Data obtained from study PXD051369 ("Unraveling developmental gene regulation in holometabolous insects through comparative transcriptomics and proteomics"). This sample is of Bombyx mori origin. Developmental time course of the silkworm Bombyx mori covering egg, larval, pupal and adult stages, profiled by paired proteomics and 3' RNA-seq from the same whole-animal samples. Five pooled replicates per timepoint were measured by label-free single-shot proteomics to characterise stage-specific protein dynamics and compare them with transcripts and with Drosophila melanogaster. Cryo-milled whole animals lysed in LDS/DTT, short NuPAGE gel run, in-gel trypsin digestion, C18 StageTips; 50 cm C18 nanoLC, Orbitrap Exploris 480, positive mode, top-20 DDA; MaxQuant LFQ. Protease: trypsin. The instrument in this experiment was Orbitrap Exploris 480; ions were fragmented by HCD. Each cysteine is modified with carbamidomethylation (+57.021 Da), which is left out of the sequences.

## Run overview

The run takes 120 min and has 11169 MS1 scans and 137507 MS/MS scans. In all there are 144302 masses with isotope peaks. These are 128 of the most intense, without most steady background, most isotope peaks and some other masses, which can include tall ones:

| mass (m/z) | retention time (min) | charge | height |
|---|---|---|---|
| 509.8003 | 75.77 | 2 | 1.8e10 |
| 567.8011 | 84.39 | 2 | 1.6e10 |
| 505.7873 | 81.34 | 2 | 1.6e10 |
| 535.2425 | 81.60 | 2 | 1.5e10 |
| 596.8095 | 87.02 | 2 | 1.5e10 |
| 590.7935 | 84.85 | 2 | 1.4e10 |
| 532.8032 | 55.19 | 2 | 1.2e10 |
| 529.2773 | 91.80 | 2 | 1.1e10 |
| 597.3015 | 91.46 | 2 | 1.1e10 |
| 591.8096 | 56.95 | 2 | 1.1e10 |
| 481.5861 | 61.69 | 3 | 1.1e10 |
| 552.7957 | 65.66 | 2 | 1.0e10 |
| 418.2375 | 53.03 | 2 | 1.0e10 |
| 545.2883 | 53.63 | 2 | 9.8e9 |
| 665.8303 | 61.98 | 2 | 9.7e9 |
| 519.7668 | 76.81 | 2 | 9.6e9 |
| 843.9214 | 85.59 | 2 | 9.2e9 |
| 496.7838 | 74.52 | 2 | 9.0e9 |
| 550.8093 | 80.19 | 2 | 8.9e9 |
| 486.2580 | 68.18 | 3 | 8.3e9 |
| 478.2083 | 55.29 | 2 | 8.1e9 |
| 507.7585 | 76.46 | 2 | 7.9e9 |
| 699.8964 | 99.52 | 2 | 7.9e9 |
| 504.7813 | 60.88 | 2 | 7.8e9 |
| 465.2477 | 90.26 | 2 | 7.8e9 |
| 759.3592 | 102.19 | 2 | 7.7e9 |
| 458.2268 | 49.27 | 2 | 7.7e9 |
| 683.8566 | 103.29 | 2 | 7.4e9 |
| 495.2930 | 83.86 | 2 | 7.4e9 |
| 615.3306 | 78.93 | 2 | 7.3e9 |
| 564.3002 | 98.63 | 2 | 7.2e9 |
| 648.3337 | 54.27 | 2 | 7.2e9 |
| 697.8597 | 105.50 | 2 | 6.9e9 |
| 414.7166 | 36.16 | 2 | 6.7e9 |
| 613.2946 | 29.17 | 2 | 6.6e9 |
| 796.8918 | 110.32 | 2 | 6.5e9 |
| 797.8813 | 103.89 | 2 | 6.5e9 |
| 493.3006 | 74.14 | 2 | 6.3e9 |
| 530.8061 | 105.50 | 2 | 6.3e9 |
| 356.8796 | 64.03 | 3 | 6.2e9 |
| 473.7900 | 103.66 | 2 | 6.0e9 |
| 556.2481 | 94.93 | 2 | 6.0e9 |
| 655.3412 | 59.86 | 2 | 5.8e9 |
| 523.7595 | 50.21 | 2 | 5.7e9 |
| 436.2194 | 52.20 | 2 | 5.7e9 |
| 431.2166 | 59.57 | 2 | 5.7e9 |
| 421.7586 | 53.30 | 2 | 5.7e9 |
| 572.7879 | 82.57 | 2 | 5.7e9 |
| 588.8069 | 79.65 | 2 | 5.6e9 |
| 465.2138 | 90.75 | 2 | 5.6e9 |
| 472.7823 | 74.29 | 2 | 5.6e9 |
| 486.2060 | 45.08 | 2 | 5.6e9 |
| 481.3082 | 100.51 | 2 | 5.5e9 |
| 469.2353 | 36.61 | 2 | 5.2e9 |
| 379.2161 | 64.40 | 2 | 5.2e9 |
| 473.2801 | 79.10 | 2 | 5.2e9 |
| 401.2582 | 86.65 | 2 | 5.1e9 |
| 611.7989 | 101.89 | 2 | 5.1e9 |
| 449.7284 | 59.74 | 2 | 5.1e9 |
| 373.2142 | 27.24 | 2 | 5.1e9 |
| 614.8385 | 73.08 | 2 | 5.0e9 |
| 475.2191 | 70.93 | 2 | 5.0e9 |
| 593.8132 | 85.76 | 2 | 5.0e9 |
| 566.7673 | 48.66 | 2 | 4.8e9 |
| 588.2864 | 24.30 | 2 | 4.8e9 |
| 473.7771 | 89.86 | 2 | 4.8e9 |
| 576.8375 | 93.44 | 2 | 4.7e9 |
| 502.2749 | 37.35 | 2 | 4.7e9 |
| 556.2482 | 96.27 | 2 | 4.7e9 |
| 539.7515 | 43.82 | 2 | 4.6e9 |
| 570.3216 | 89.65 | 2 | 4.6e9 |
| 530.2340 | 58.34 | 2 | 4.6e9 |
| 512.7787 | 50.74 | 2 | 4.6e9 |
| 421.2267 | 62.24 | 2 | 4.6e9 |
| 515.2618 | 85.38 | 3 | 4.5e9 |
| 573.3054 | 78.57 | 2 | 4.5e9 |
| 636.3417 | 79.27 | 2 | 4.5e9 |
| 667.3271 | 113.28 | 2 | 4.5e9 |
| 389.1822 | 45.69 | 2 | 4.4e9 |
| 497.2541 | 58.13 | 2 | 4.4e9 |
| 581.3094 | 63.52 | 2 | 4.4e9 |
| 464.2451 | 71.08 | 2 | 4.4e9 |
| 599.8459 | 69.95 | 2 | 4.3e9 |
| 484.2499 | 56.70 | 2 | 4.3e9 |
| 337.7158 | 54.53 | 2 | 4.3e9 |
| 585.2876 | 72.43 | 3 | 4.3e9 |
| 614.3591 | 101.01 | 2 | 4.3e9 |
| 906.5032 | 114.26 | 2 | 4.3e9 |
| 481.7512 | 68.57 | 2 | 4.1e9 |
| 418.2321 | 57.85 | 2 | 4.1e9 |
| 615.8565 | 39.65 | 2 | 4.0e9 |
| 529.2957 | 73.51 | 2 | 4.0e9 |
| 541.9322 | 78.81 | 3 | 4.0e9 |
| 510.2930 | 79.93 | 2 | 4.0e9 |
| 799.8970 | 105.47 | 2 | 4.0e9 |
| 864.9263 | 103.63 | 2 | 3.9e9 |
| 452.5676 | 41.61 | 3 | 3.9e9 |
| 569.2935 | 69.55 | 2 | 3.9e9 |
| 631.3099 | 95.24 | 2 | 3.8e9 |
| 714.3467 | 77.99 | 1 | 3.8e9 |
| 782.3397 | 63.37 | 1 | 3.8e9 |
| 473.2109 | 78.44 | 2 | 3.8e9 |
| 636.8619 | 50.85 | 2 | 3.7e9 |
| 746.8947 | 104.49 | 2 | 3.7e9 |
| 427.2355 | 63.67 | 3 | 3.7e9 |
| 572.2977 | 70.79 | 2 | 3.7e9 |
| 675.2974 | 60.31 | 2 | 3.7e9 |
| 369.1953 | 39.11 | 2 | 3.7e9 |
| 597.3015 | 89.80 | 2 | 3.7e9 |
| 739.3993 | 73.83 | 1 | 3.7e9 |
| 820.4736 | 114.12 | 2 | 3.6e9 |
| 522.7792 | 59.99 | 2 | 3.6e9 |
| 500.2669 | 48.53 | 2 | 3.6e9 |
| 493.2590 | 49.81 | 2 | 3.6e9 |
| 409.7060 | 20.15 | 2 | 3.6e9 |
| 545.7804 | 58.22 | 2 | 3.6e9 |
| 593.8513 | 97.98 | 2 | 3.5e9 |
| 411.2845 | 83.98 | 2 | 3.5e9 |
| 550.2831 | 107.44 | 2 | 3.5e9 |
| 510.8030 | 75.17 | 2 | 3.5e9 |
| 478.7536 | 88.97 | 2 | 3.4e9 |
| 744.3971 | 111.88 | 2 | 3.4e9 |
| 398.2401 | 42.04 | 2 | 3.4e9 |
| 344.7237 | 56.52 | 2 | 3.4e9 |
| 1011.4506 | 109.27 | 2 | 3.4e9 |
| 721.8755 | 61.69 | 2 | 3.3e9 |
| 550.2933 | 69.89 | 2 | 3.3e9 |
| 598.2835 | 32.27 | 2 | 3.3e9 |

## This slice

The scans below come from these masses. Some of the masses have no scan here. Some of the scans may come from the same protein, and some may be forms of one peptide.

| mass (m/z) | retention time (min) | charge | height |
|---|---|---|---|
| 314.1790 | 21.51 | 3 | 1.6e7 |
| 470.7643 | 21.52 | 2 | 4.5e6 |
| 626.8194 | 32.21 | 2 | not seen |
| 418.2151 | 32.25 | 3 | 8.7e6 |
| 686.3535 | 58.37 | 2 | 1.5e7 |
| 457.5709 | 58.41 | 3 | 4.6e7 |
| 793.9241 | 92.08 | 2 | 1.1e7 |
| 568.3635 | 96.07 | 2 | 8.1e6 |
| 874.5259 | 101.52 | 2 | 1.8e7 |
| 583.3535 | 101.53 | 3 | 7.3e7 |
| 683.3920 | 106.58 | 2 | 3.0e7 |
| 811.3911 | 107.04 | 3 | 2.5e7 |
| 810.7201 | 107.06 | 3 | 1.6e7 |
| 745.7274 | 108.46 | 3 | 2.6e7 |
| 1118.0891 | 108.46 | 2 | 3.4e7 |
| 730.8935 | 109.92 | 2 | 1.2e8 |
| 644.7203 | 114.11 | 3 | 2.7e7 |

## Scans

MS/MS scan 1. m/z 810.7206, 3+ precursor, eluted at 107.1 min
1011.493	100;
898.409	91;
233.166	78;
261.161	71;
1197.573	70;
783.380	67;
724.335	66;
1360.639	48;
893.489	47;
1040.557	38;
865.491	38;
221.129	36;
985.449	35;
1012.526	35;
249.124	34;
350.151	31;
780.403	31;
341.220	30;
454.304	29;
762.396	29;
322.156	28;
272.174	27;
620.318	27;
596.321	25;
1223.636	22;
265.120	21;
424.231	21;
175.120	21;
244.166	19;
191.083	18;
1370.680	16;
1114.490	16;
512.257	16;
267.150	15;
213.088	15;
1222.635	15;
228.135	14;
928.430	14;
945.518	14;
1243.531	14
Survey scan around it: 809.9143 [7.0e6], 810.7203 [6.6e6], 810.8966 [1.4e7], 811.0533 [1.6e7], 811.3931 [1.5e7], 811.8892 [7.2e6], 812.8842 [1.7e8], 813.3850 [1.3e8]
Annotation:
- 724.34: y6
- 893.49: b9
- 1040.56: b10
- 865.49: a9
- 985.45: y9
- 780.40: b8
- 762.40: b8-H2O
- 596.32: b6
- 1114.49: y10
- 512.26: y4
- 928.43: y8
- 1243.53: y11
Top candidate: GRDVPAPSIFFEEGGFPDYAMK (90%)
Source protein: RNA helicase (A0A8R2HLW7)
Looks chimeric with: FLYWIDYGQYPR (2+, m/z 810.90): y1 175.12, b2 261.16, y2 272.17, y5 620.32, y6 783.38, y7 898.41, y8 1011.49, y9 1197.57, y10 1360.64

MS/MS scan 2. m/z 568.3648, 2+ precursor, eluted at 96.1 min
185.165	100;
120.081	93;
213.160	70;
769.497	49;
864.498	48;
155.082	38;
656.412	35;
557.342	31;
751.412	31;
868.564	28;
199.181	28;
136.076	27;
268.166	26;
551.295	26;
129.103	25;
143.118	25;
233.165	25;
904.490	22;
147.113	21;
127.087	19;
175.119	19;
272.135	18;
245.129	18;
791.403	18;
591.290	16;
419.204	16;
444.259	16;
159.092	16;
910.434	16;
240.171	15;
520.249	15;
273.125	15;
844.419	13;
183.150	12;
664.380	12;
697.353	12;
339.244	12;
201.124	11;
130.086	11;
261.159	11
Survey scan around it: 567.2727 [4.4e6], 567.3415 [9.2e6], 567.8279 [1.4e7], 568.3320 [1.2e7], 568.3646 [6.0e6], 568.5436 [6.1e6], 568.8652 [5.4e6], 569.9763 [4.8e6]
Annotation:
- 769.50: y7
- 155.08: b2
- 656.41: y6
- 557.34: y5
- 868.56: y8
- 268.17: b3
- 127.09: a2
- 175.12: y1
- 444.26: y4
- 240.17: a3
Top candidate: GPIVLVLAPTR (99%)
Source protein: RNA helicase (A0A8R2HLW7)

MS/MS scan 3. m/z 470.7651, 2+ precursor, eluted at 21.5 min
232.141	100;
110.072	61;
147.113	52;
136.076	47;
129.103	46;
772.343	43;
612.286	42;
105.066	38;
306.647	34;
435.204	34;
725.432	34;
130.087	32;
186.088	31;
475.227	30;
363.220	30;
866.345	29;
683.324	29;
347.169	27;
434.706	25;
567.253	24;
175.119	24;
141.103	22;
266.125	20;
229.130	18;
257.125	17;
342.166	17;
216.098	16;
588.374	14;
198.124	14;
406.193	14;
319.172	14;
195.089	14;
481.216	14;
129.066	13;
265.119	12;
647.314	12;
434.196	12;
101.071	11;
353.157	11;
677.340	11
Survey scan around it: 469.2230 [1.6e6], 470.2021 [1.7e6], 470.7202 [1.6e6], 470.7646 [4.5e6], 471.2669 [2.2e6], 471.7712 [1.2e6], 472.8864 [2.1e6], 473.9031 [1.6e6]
Annotation:
- 110.07: Imm-H
- 147.11: y1
- 129.10: y1-H2O
- 725.43: y6
- 130.09: y1-NH3
- 363.22: y6++
- 216.10: b2
- 588.37: y5
- 481.22: b4
- 101.07: Imm-Q
- 353.16: b3
- 677.34: b6-H2O
Top candidate: SQHQITVK (99%)
Source protein: RNA helicase (A0A8R2HLW7)

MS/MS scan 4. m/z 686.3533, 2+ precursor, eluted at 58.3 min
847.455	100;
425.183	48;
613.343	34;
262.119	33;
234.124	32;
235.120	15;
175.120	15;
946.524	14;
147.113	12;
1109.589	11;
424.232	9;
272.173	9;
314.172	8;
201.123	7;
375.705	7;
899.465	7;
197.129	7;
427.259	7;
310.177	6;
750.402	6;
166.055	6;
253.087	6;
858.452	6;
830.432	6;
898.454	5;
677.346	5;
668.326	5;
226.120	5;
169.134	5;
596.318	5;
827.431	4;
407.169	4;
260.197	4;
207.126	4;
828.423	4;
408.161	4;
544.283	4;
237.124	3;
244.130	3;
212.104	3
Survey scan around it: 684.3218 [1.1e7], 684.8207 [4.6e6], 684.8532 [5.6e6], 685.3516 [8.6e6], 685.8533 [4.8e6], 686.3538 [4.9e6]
Annotation:
- 847.46: y7
- 425.18: b3
- 613.34: y5
- 262.12: b2
- 234.12: a2
- 235.12: internal-PH
- 175.12: y1
- 946.52: y8
- 1109.59: y9
- 424.23: y7++
- 375.71: y6++
- 197.13: internal-VP
- 750.40: y6
- 830.43: y7-NH3
- 677.35: parent-NH3++
- 169.13: internal-VP-CO
- 596.32: y5-NH3
- 407.17: b3-H2O
- 207.13: internal-PH-CO
- 408.16: b3-NH3
- 212.10: internal-PN
Top candidate: NFYVPHPNVQR selected as M+1 (99%)
Source protein: RNA helicase (A0A8R2HLW7)

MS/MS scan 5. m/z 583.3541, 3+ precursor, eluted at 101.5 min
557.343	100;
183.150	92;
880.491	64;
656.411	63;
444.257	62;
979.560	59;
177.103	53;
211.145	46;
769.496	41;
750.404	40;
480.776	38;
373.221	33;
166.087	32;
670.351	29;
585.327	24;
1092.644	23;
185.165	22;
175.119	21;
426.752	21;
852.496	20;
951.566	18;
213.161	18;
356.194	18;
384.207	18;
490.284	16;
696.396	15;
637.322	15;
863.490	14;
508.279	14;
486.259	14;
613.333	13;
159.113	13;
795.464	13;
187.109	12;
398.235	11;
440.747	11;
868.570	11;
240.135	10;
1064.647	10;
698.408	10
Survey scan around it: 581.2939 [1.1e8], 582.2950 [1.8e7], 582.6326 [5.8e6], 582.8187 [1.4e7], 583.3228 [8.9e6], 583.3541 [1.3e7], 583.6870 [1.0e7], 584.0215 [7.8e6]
Compared with scan 2, this peptide measures about 612.33 Da heavier. Recurring here: scan 2's y1, y4, y5, y6, y7 and y8. Shifted by that mass: scan 2's b3 to 880.49 (b8 here).
Annotation:
- 557.34: y5
- 183.15: internal-PI-CO
- 880.49: b8
- 656.41: y6
- 444.26: y4
- 979.56: b9
- 211.15: internal-PI
- 769.50: y7
- 373.22: y3
- 670.35: b6
- 1092.64: b10
- 185.17: internal-IV-CO
- 175.12: y1
- 852.50: a8
- 951.57: a9
- 213.16: internal-IV
- 356.19: y3-NH3
- 384.21: b7++
- 490.28: b9++
- 613.33: b5
- 440.75: b8++
- 868.57: y8
- 1064.65: a10
Top candidate: LLRDDGPIVLVLAPTR (99%)
Source protein: RNA helicase (A0A8R2HLW7)

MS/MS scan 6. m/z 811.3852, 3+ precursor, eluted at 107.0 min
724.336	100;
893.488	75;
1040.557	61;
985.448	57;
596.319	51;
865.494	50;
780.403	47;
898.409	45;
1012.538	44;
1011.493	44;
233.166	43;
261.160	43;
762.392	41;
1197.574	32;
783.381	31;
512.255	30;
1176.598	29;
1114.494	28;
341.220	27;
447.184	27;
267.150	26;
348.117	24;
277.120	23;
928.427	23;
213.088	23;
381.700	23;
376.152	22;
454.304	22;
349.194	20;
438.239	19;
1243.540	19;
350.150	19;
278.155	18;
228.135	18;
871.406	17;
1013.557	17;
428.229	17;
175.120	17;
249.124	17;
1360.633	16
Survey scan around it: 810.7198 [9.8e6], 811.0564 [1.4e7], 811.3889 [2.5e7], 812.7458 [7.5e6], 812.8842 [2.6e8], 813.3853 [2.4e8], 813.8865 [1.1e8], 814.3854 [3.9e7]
Annotation:
- 724.34: y6
- 893.49: b9
- 1040.56: b10
- 985.45: y9
- 596.32: b6
- 865.49: a9
- 780.40: b8
- 233.17: internal-IF-CO
- 261.16: internal-IF
- 762.39: b8-H2O
- 512.26: y4
- 1114.49: y10
- 277.12: internal-FE
- 928.43: y8
- 213.09: internal-PD
- 381.70: b8-H2O++
- 376.15: internal-PDY
- 349.19: y3
- 438.24: b9-H2O++
- 1243.54: y11
- 278.16: y2
- 871.41: y7
- 428.23: b4
- 249.12: internal-FE-CO
Top candidate: GRDVPAPSIFFEEGGFPDYAMK selected as M+2 (99%)
Source protein: RNA helicase (A0A8R2HLW7)

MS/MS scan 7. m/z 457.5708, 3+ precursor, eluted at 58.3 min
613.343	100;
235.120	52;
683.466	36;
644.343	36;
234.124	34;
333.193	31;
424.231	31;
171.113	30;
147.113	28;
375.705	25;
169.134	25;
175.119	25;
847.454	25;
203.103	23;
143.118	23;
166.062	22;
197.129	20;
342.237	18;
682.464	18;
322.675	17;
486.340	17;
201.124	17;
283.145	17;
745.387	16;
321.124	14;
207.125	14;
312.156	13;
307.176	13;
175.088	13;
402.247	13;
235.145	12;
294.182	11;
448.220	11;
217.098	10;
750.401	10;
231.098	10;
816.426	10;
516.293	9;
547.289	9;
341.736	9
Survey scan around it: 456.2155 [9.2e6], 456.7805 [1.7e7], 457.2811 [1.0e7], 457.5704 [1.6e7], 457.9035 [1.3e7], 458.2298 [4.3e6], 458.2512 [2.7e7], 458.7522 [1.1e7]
Annotation:
- 613.34: y5
- 234.12: a2
- 424.23: y7++
- 375.71: y6++
- 175.12: y1
- 847.45: y7
- 307.18: y5++
- 402.25: y3
- 750.40: y6
- 516.29: y4
Top candidate: NFYVPHPNVQR (99%)
Source protein: RNA helicase (A0A8R2HLW7)
Looks chimeric with: VATPVDWK (2+, m/z 458.25): y1 147.11, b2 171.11, y2 333.19, y3 448.22, y4 547.29, y5 644.34, y6 745.39, y7 816.43

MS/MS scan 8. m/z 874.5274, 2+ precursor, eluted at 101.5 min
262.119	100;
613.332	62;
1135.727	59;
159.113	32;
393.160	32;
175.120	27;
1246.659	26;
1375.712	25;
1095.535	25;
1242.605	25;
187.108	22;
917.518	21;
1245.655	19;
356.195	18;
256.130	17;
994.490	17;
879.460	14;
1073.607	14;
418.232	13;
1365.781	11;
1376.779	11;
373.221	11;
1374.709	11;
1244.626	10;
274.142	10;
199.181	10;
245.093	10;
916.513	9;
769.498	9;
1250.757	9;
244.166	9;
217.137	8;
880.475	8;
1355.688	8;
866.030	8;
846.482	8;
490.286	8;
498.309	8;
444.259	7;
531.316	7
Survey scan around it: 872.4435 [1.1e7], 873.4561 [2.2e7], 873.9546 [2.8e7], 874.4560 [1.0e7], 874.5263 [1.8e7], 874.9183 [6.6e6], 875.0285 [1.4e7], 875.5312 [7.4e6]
Same neutral mass as scan 5, in a different charge state and at about the same time. The peaks in common include that scan's b5, b9++, y1, y3, y4 and y7.
Annotation:
- 613.33: b5
- 1135.73: y11
- 175.12: y1
- 356.20: y3-NH3
- 1365.78: y13
- 373.22: y3
- 199.18: a2
- 769.50: y7
- 1250.76: y12
- 490.29: b9++
- 498.31: b4
- 444.26: y4
Top candidate: LLRDDGPIVLVLAPTR (99%)
Source protein: RNA helicase (A0A8R2HLW7)

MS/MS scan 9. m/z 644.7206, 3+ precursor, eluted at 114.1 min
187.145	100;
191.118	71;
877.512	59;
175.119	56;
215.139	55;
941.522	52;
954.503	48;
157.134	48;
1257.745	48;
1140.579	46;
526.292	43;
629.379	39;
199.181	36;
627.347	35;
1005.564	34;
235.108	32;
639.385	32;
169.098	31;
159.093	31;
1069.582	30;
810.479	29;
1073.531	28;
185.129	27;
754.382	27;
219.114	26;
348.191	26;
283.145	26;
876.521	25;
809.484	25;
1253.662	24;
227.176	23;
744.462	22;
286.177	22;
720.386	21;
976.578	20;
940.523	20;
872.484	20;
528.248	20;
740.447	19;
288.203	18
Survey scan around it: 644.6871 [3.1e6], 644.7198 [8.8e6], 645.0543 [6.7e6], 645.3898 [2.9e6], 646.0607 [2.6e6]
Annotation:
- 187.15: a2
- 877.51: y7
- 175.12: y1
- 215.14: b2
- 1257.75: y11
- 629.38: y11++
- 627.35: y5
- 348.19: internal-LAY
- 286.18: b3
- 976.58: y8
- 740.45: y6
Top candidate: TLAYILPAIVHIINQPR (99%)
Source protein: RNA helicase (A0A8R2HLW7)

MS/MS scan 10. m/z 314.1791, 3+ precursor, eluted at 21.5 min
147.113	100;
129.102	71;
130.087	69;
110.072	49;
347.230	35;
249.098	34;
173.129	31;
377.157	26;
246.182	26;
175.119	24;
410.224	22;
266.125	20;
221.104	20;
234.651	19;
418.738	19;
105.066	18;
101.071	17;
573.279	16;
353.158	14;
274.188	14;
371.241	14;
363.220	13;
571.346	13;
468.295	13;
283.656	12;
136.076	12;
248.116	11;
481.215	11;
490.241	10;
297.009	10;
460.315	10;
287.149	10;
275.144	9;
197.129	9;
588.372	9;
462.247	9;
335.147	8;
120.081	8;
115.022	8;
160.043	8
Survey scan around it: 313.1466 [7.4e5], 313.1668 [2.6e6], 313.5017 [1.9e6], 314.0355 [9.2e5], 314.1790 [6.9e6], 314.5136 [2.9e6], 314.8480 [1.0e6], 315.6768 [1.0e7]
The same neutral mass as scan 3, at another charge and at about the same time. Shared peaks include scan 3's b3, b4, y1, y5 and y6++.
Annotation:
- 147.11: y1
- 129.10: y1-H2O
- 130.09: y1-NH3
- 110.07: Imm-H
- 347.23: y3
- 246.18: y2
- 266.13: internal-QH
- 418.74: y7-NH3++
- 101.07: Imm-Q
- 353.16: b3
- 363.22: y6++
- 571.35: y5-NH3
- 481.22: b4
- 460.32: y4
- 588.37: y5
- 335.15: b3-H2O
Top candidate: SQHQITVK (99%)
Source protein: RNA helicase (A0A8R2HLW7)

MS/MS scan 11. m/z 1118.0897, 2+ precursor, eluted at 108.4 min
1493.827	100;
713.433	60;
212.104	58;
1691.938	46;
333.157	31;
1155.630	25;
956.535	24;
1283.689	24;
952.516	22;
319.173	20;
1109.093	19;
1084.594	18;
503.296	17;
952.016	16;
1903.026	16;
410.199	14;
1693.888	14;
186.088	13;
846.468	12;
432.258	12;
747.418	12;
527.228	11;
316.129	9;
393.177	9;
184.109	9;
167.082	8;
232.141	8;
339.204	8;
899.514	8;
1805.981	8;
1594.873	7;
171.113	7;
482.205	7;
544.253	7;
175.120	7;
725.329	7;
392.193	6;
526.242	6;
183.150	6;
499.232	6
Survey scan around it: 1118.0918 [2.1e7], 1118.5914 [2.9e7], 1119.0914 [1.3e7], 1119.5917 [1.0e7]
Annotation:
- 1493.83: y14
- 713.43: y7
- 212.10: internal-PN
- 1691.94: y16
- 333.16: b3
- 1155.63: y11
- 956.54: y9
- 1283.69: y12
- 952.52: y18++ 13C
- 319.17: y3
- 1109.09: parent-H2O++
- 1084.59: y10
- 503.30: y5
- 952.02: y18++
- 1903.03: y18
- 186.09: b2
- 846.47: y16++
- 432.26: y4
- 747.42: y14++
- 527.23: b5-NH3
- 316.13: b3-NH3
- 184.11: internal-PN-CO
- 232.14: y2
- 339.20: internal-PIQ
- 899.51: y8
- 1805.98: y17
- 1594.87: y15
- 544.25: b5
- 175.12: y1
- 725.33: b7-NH3
- 526.24: b5-H2O
Top candidate: QGFPNPTPIQAQGWPIALSGR (99%)
Source protein: RNA helicase (A0A8R2HLW7)

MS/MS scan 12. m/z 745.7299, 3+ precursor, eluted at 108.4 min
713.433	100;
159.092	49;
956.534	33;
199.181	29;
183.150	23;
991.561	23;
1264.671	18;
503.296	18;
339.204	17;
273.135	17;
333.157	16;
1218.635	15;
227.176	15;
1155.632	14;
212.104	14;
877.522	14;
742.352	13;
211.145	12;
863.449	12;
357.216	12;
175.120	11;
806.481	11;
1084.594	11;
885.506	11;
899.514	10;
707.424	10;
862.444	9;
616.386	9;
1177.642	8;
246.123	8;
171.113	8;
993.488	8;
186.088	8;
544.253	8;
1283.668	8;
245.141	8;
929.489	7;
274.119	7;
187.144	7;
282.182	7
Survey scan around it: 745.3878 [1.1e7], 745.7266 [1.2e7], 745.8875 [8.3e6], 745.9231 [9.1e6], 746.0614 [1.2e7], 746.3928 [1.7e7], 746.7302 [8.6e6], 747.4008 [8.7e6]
The same neutral mass as scan 11, in a different charge state and at about the same time. The peaks in common include that scan's b5, y1, y5, y7, y8, y9, y10 and y11.
Annotation:
- 713.43: y7
- 159.09: Imm-W
- 956.53: y9
- 183.15: internal-PI-CO
- 503.30: y5
- 339.20: internal-PIQ
- 333.16: b3
- 1155.63: y11
- 212.10: internal-PN
- 742.35: b7
- 211.15: internal-PI
- 175.12: y1
- 1084.59: y10
- 899.51: y8
- 616.39: y6
- 186.09: b2
- 544.25: b5
- 282.18: internal-PIA
Top candidate: QGFPNPTPIQAQGWPIALSGR (99%)
Source protein: RNA helicase (A0A8R2HLW7)
Looks chimeric with: LLSWNAVNLYGLK (2+, m/z 745.92): b2 227.18, y7 806.48, y8 877.52, y9 991.56, y10 1177.64, y11 1264.67

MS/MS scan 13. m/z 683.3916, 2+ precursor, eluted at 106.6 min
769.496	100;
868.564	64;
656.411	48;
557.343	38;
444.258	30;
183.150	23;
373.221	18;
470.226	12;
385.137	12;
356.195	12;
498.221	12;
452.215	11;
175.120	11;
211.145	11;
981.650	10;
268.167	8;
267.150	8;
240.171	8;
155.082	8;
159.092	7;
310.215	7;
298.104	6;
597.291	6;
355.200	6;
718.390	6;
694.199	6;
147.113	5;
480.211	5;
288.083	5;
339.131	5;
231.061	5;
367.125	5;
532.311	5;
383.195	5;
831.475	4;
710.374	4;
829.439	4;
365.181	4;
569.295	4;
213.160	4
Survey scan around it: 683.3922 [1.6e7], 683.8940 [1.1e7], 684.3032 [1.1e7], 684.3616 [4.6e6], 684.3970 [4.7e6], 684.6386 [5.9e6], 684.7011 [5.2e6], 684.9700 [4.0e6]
Against scan 2, this peptide measures about 230.05 Da heavier. Recurring here: scan 2's y1, y4, y5, y6, y7 and y8. Moved by the same mass: that scan's b2 to 385.14 (b4 here), b3 to 498.22 (b5 here).
Annotation:
- 769.50: y7
- 868.56: y8
- 656.41: y6
- 557.34: y5
- 444.26: y4
- 183.15: internal-PI-CO
- 373.22: y3
- 470.23: a5
- 385.14: b4
- 356.20: y3-NH3
- 498.22: b5
- 175.12: y1
- 211.15: internal-PI
- 981.65: y9
- 268.17: internal-GPI
- 155.08: internal-GP
- 310.22: internal-PIV
- 597.29: b6
- 480.21: b5-H2O
- 288.08: b3
- 231.06: b2
- 367.13: b4-H2O
- 383.20: internal-DGPI
- 710.37: b7
- 569.30: a6
- 213.16: internal-IV
Top candidate: DDGPIVLVLAPTR (99%)
Source protein: RNA helicase (A0A8R2HLW7)

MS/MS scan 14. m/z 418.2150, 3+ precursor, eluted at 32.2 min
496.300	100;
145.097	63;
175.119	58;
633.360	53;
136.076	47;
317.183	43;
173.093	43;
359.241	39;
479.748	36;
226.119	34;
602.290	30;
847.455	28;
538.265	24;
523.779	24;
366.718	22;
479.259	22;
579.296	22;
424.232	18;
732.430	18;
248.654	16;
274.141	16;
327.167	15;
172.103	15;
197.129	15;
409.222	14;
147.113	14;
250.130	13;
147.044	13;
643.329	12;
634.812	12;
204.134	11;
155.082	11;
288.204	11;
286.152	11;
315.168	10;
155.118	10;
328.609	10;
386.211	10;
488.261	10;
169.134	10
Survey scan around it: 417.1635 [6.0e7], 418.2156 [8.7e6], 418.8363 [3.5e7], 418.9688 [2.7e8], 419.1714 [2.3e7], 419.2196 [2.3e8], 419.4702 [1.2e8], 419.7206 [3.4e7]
Annotation:
- 175.12: y1
- 136.08: Imm-Y
- 602.29: b5
- 538.27: y4
- 409.22: y3
- 386.21: b3
Top candidate: RTQSEIEAYR (99%)
Source protein: RNA helicase (A0A8R2HLW7)
Looks chimeric with: TATPQQAQDVHHALR (4+, m/z 418.97): b2 173.09, b3 274.14, y2 288.20, y3 359.24, y4 496.30, y5 633.36, y6 732.43, y7 847.46

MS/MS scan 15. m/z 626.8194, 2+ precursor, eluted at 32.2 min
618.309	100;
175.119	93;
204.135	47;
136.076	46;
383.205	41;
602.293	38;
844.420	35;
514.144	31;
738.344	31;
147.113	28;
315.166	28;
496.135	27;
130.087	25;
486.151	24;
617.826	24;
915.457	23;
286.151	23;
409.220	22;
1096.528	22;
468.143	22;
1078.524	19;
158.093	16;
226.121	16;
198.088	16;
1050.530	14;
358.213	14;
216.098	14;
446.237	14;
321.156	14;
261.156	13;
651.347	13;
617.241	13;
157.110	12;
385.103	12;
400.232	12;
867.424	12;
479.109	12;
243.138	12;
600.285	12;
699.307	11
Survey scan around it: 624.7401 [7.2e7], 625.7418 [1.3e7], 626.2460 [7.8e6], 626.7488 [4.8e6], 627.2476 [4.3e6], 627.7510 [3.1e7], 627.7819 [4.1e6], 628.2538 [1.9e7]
Same neutral mass as scan 14, at another charge and at about the same time. Recurring here: scan 14's b5, y1 and y3.
Annotation:
- 618.31: parent-NH3++
- 175.12: y1
- 136.08: Imm-Y
- 602.29: b5
- 844.42: b7
- 915.46: b8
- 409.22: y3
- 1096.53: y9
- 1078.52: b9
- 158.09: y1-NH3
- 198.09: internal-QS-H2O
- 1050.53: a9
- 216.10: internal-QS
- 321.16: y2-NH3
- 651.35: y5
- 157.11: y1-H2O
- 867.42: y7
Top candidate: RTQSEIEAYR (99%)
Source protein: RNA helicase (A0A8R2HLW7)

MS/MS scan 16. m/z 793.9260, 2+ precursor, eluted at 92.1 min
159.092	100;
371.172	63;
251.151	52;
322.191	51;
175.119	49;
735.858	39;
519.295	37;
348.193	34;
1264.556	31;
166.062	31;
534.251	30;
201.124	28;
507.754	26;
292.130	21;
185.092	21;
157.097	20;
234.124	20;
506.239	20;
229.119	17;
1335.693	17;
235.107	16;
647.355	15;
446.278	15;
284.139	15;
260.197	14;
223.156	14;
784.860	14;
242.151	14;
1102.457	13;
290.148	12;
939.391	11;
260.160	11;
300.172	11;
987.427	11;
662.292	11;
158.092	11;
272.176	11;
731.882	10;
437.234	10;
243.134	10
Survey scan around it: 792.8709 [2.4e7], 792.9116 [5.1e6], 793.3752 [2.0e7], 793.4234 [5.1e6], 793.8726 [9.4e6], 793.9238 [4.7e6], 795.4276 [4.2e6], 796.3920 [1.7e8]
Annotation:
- 159.09: Imm-W
- 251.15: b2
- 519.30: y4
- 534.25: b4-H2O
- 1335.69: y11
- 223.16: a2
- 437.23: b3
Top candidate: IHWDTVTLTPFQK selected as M+1 (40%)
Source protein: RNA helicase (A0A8R2HLW7), if the peptide is right

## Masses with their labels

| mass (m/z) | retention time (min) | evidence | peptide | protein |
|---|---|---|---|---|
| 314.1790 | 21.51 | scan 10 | SQHQITVK | RNA helicase (A0A8R2HLW7) |
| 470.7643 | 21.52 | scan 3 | SQHQITVK | RNA helicase (A0A8R2HLW7) |
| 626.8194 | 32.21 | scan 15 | RTQSEIEAYR | RNA helicase (A0A8R2HLW7) |
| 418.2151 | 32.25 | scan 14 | RTQSEIEAYR | RNA helicase (A0A8R2HLW7) |
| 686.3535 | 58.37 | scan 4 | NFYVPHPNVQR selected as M+1 | RNA helicase (A0A8R2HLW7) |
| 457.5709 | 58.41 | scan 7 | NFYVPHPNVQR | RNA helicase (A0A8R2HLW7) |
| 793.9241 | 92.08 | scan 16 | IHWDTVTLTPFQK selected as M+1 (only a guess) | RNA helicase (A0A8R2HLW7), if the peptide is right |
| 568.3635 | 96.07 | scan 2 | GPIVLVLAPTR | RNA helicase (A0A8R2HLW7) |
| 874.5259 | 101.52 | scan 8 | LLRDDGPIVLVLAPTR | RNA helicase (A0A8R2HLW7) |
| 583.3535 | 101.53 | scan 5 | LLRDDGPIVLVLAPTR | RNA helicase (A0A8R2HLW7) |
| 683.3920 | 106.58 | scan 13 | DDGPIVLVLAPTR | RNA helicase (A0A8R2HLW7) |
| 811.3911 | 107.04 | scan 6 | GRDVPAPSIFFEEGGFPDYAMK selected as M+2 | RNA helicase (A0A8R2HLW7) |
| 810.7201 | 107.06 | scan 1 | GRDVPAPSIFFEEGGFPDYAMK | RNA helicase (A0A8R2HLW7) |
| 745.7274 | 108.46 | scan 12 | QGFPNPTPIQAQGWPIALSGR | RNA helicase (A0A8R2HLW7) |
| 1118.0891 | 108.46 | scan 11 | QGFPNPTPIQAQGWPIALSGR | RNA helicase (A0A8R2HLW7) |
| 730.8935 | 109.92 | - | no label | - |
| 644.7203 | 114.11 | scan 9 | TLAYILPAIVHIINQPR | RNA helicase (A0A8R2HLW7) |

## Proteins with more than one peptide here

- Scans 1, 2, 3, 4, 5, 6, 7, 8, 9, 10, 11, 12, 13, 14 and 15: 9 peptides of RNA helicase (A0A8R2HLW7). These scans cover residues 102-152, 157-177 and 190-222 of its 641 residues. Scan 16 may belong here too.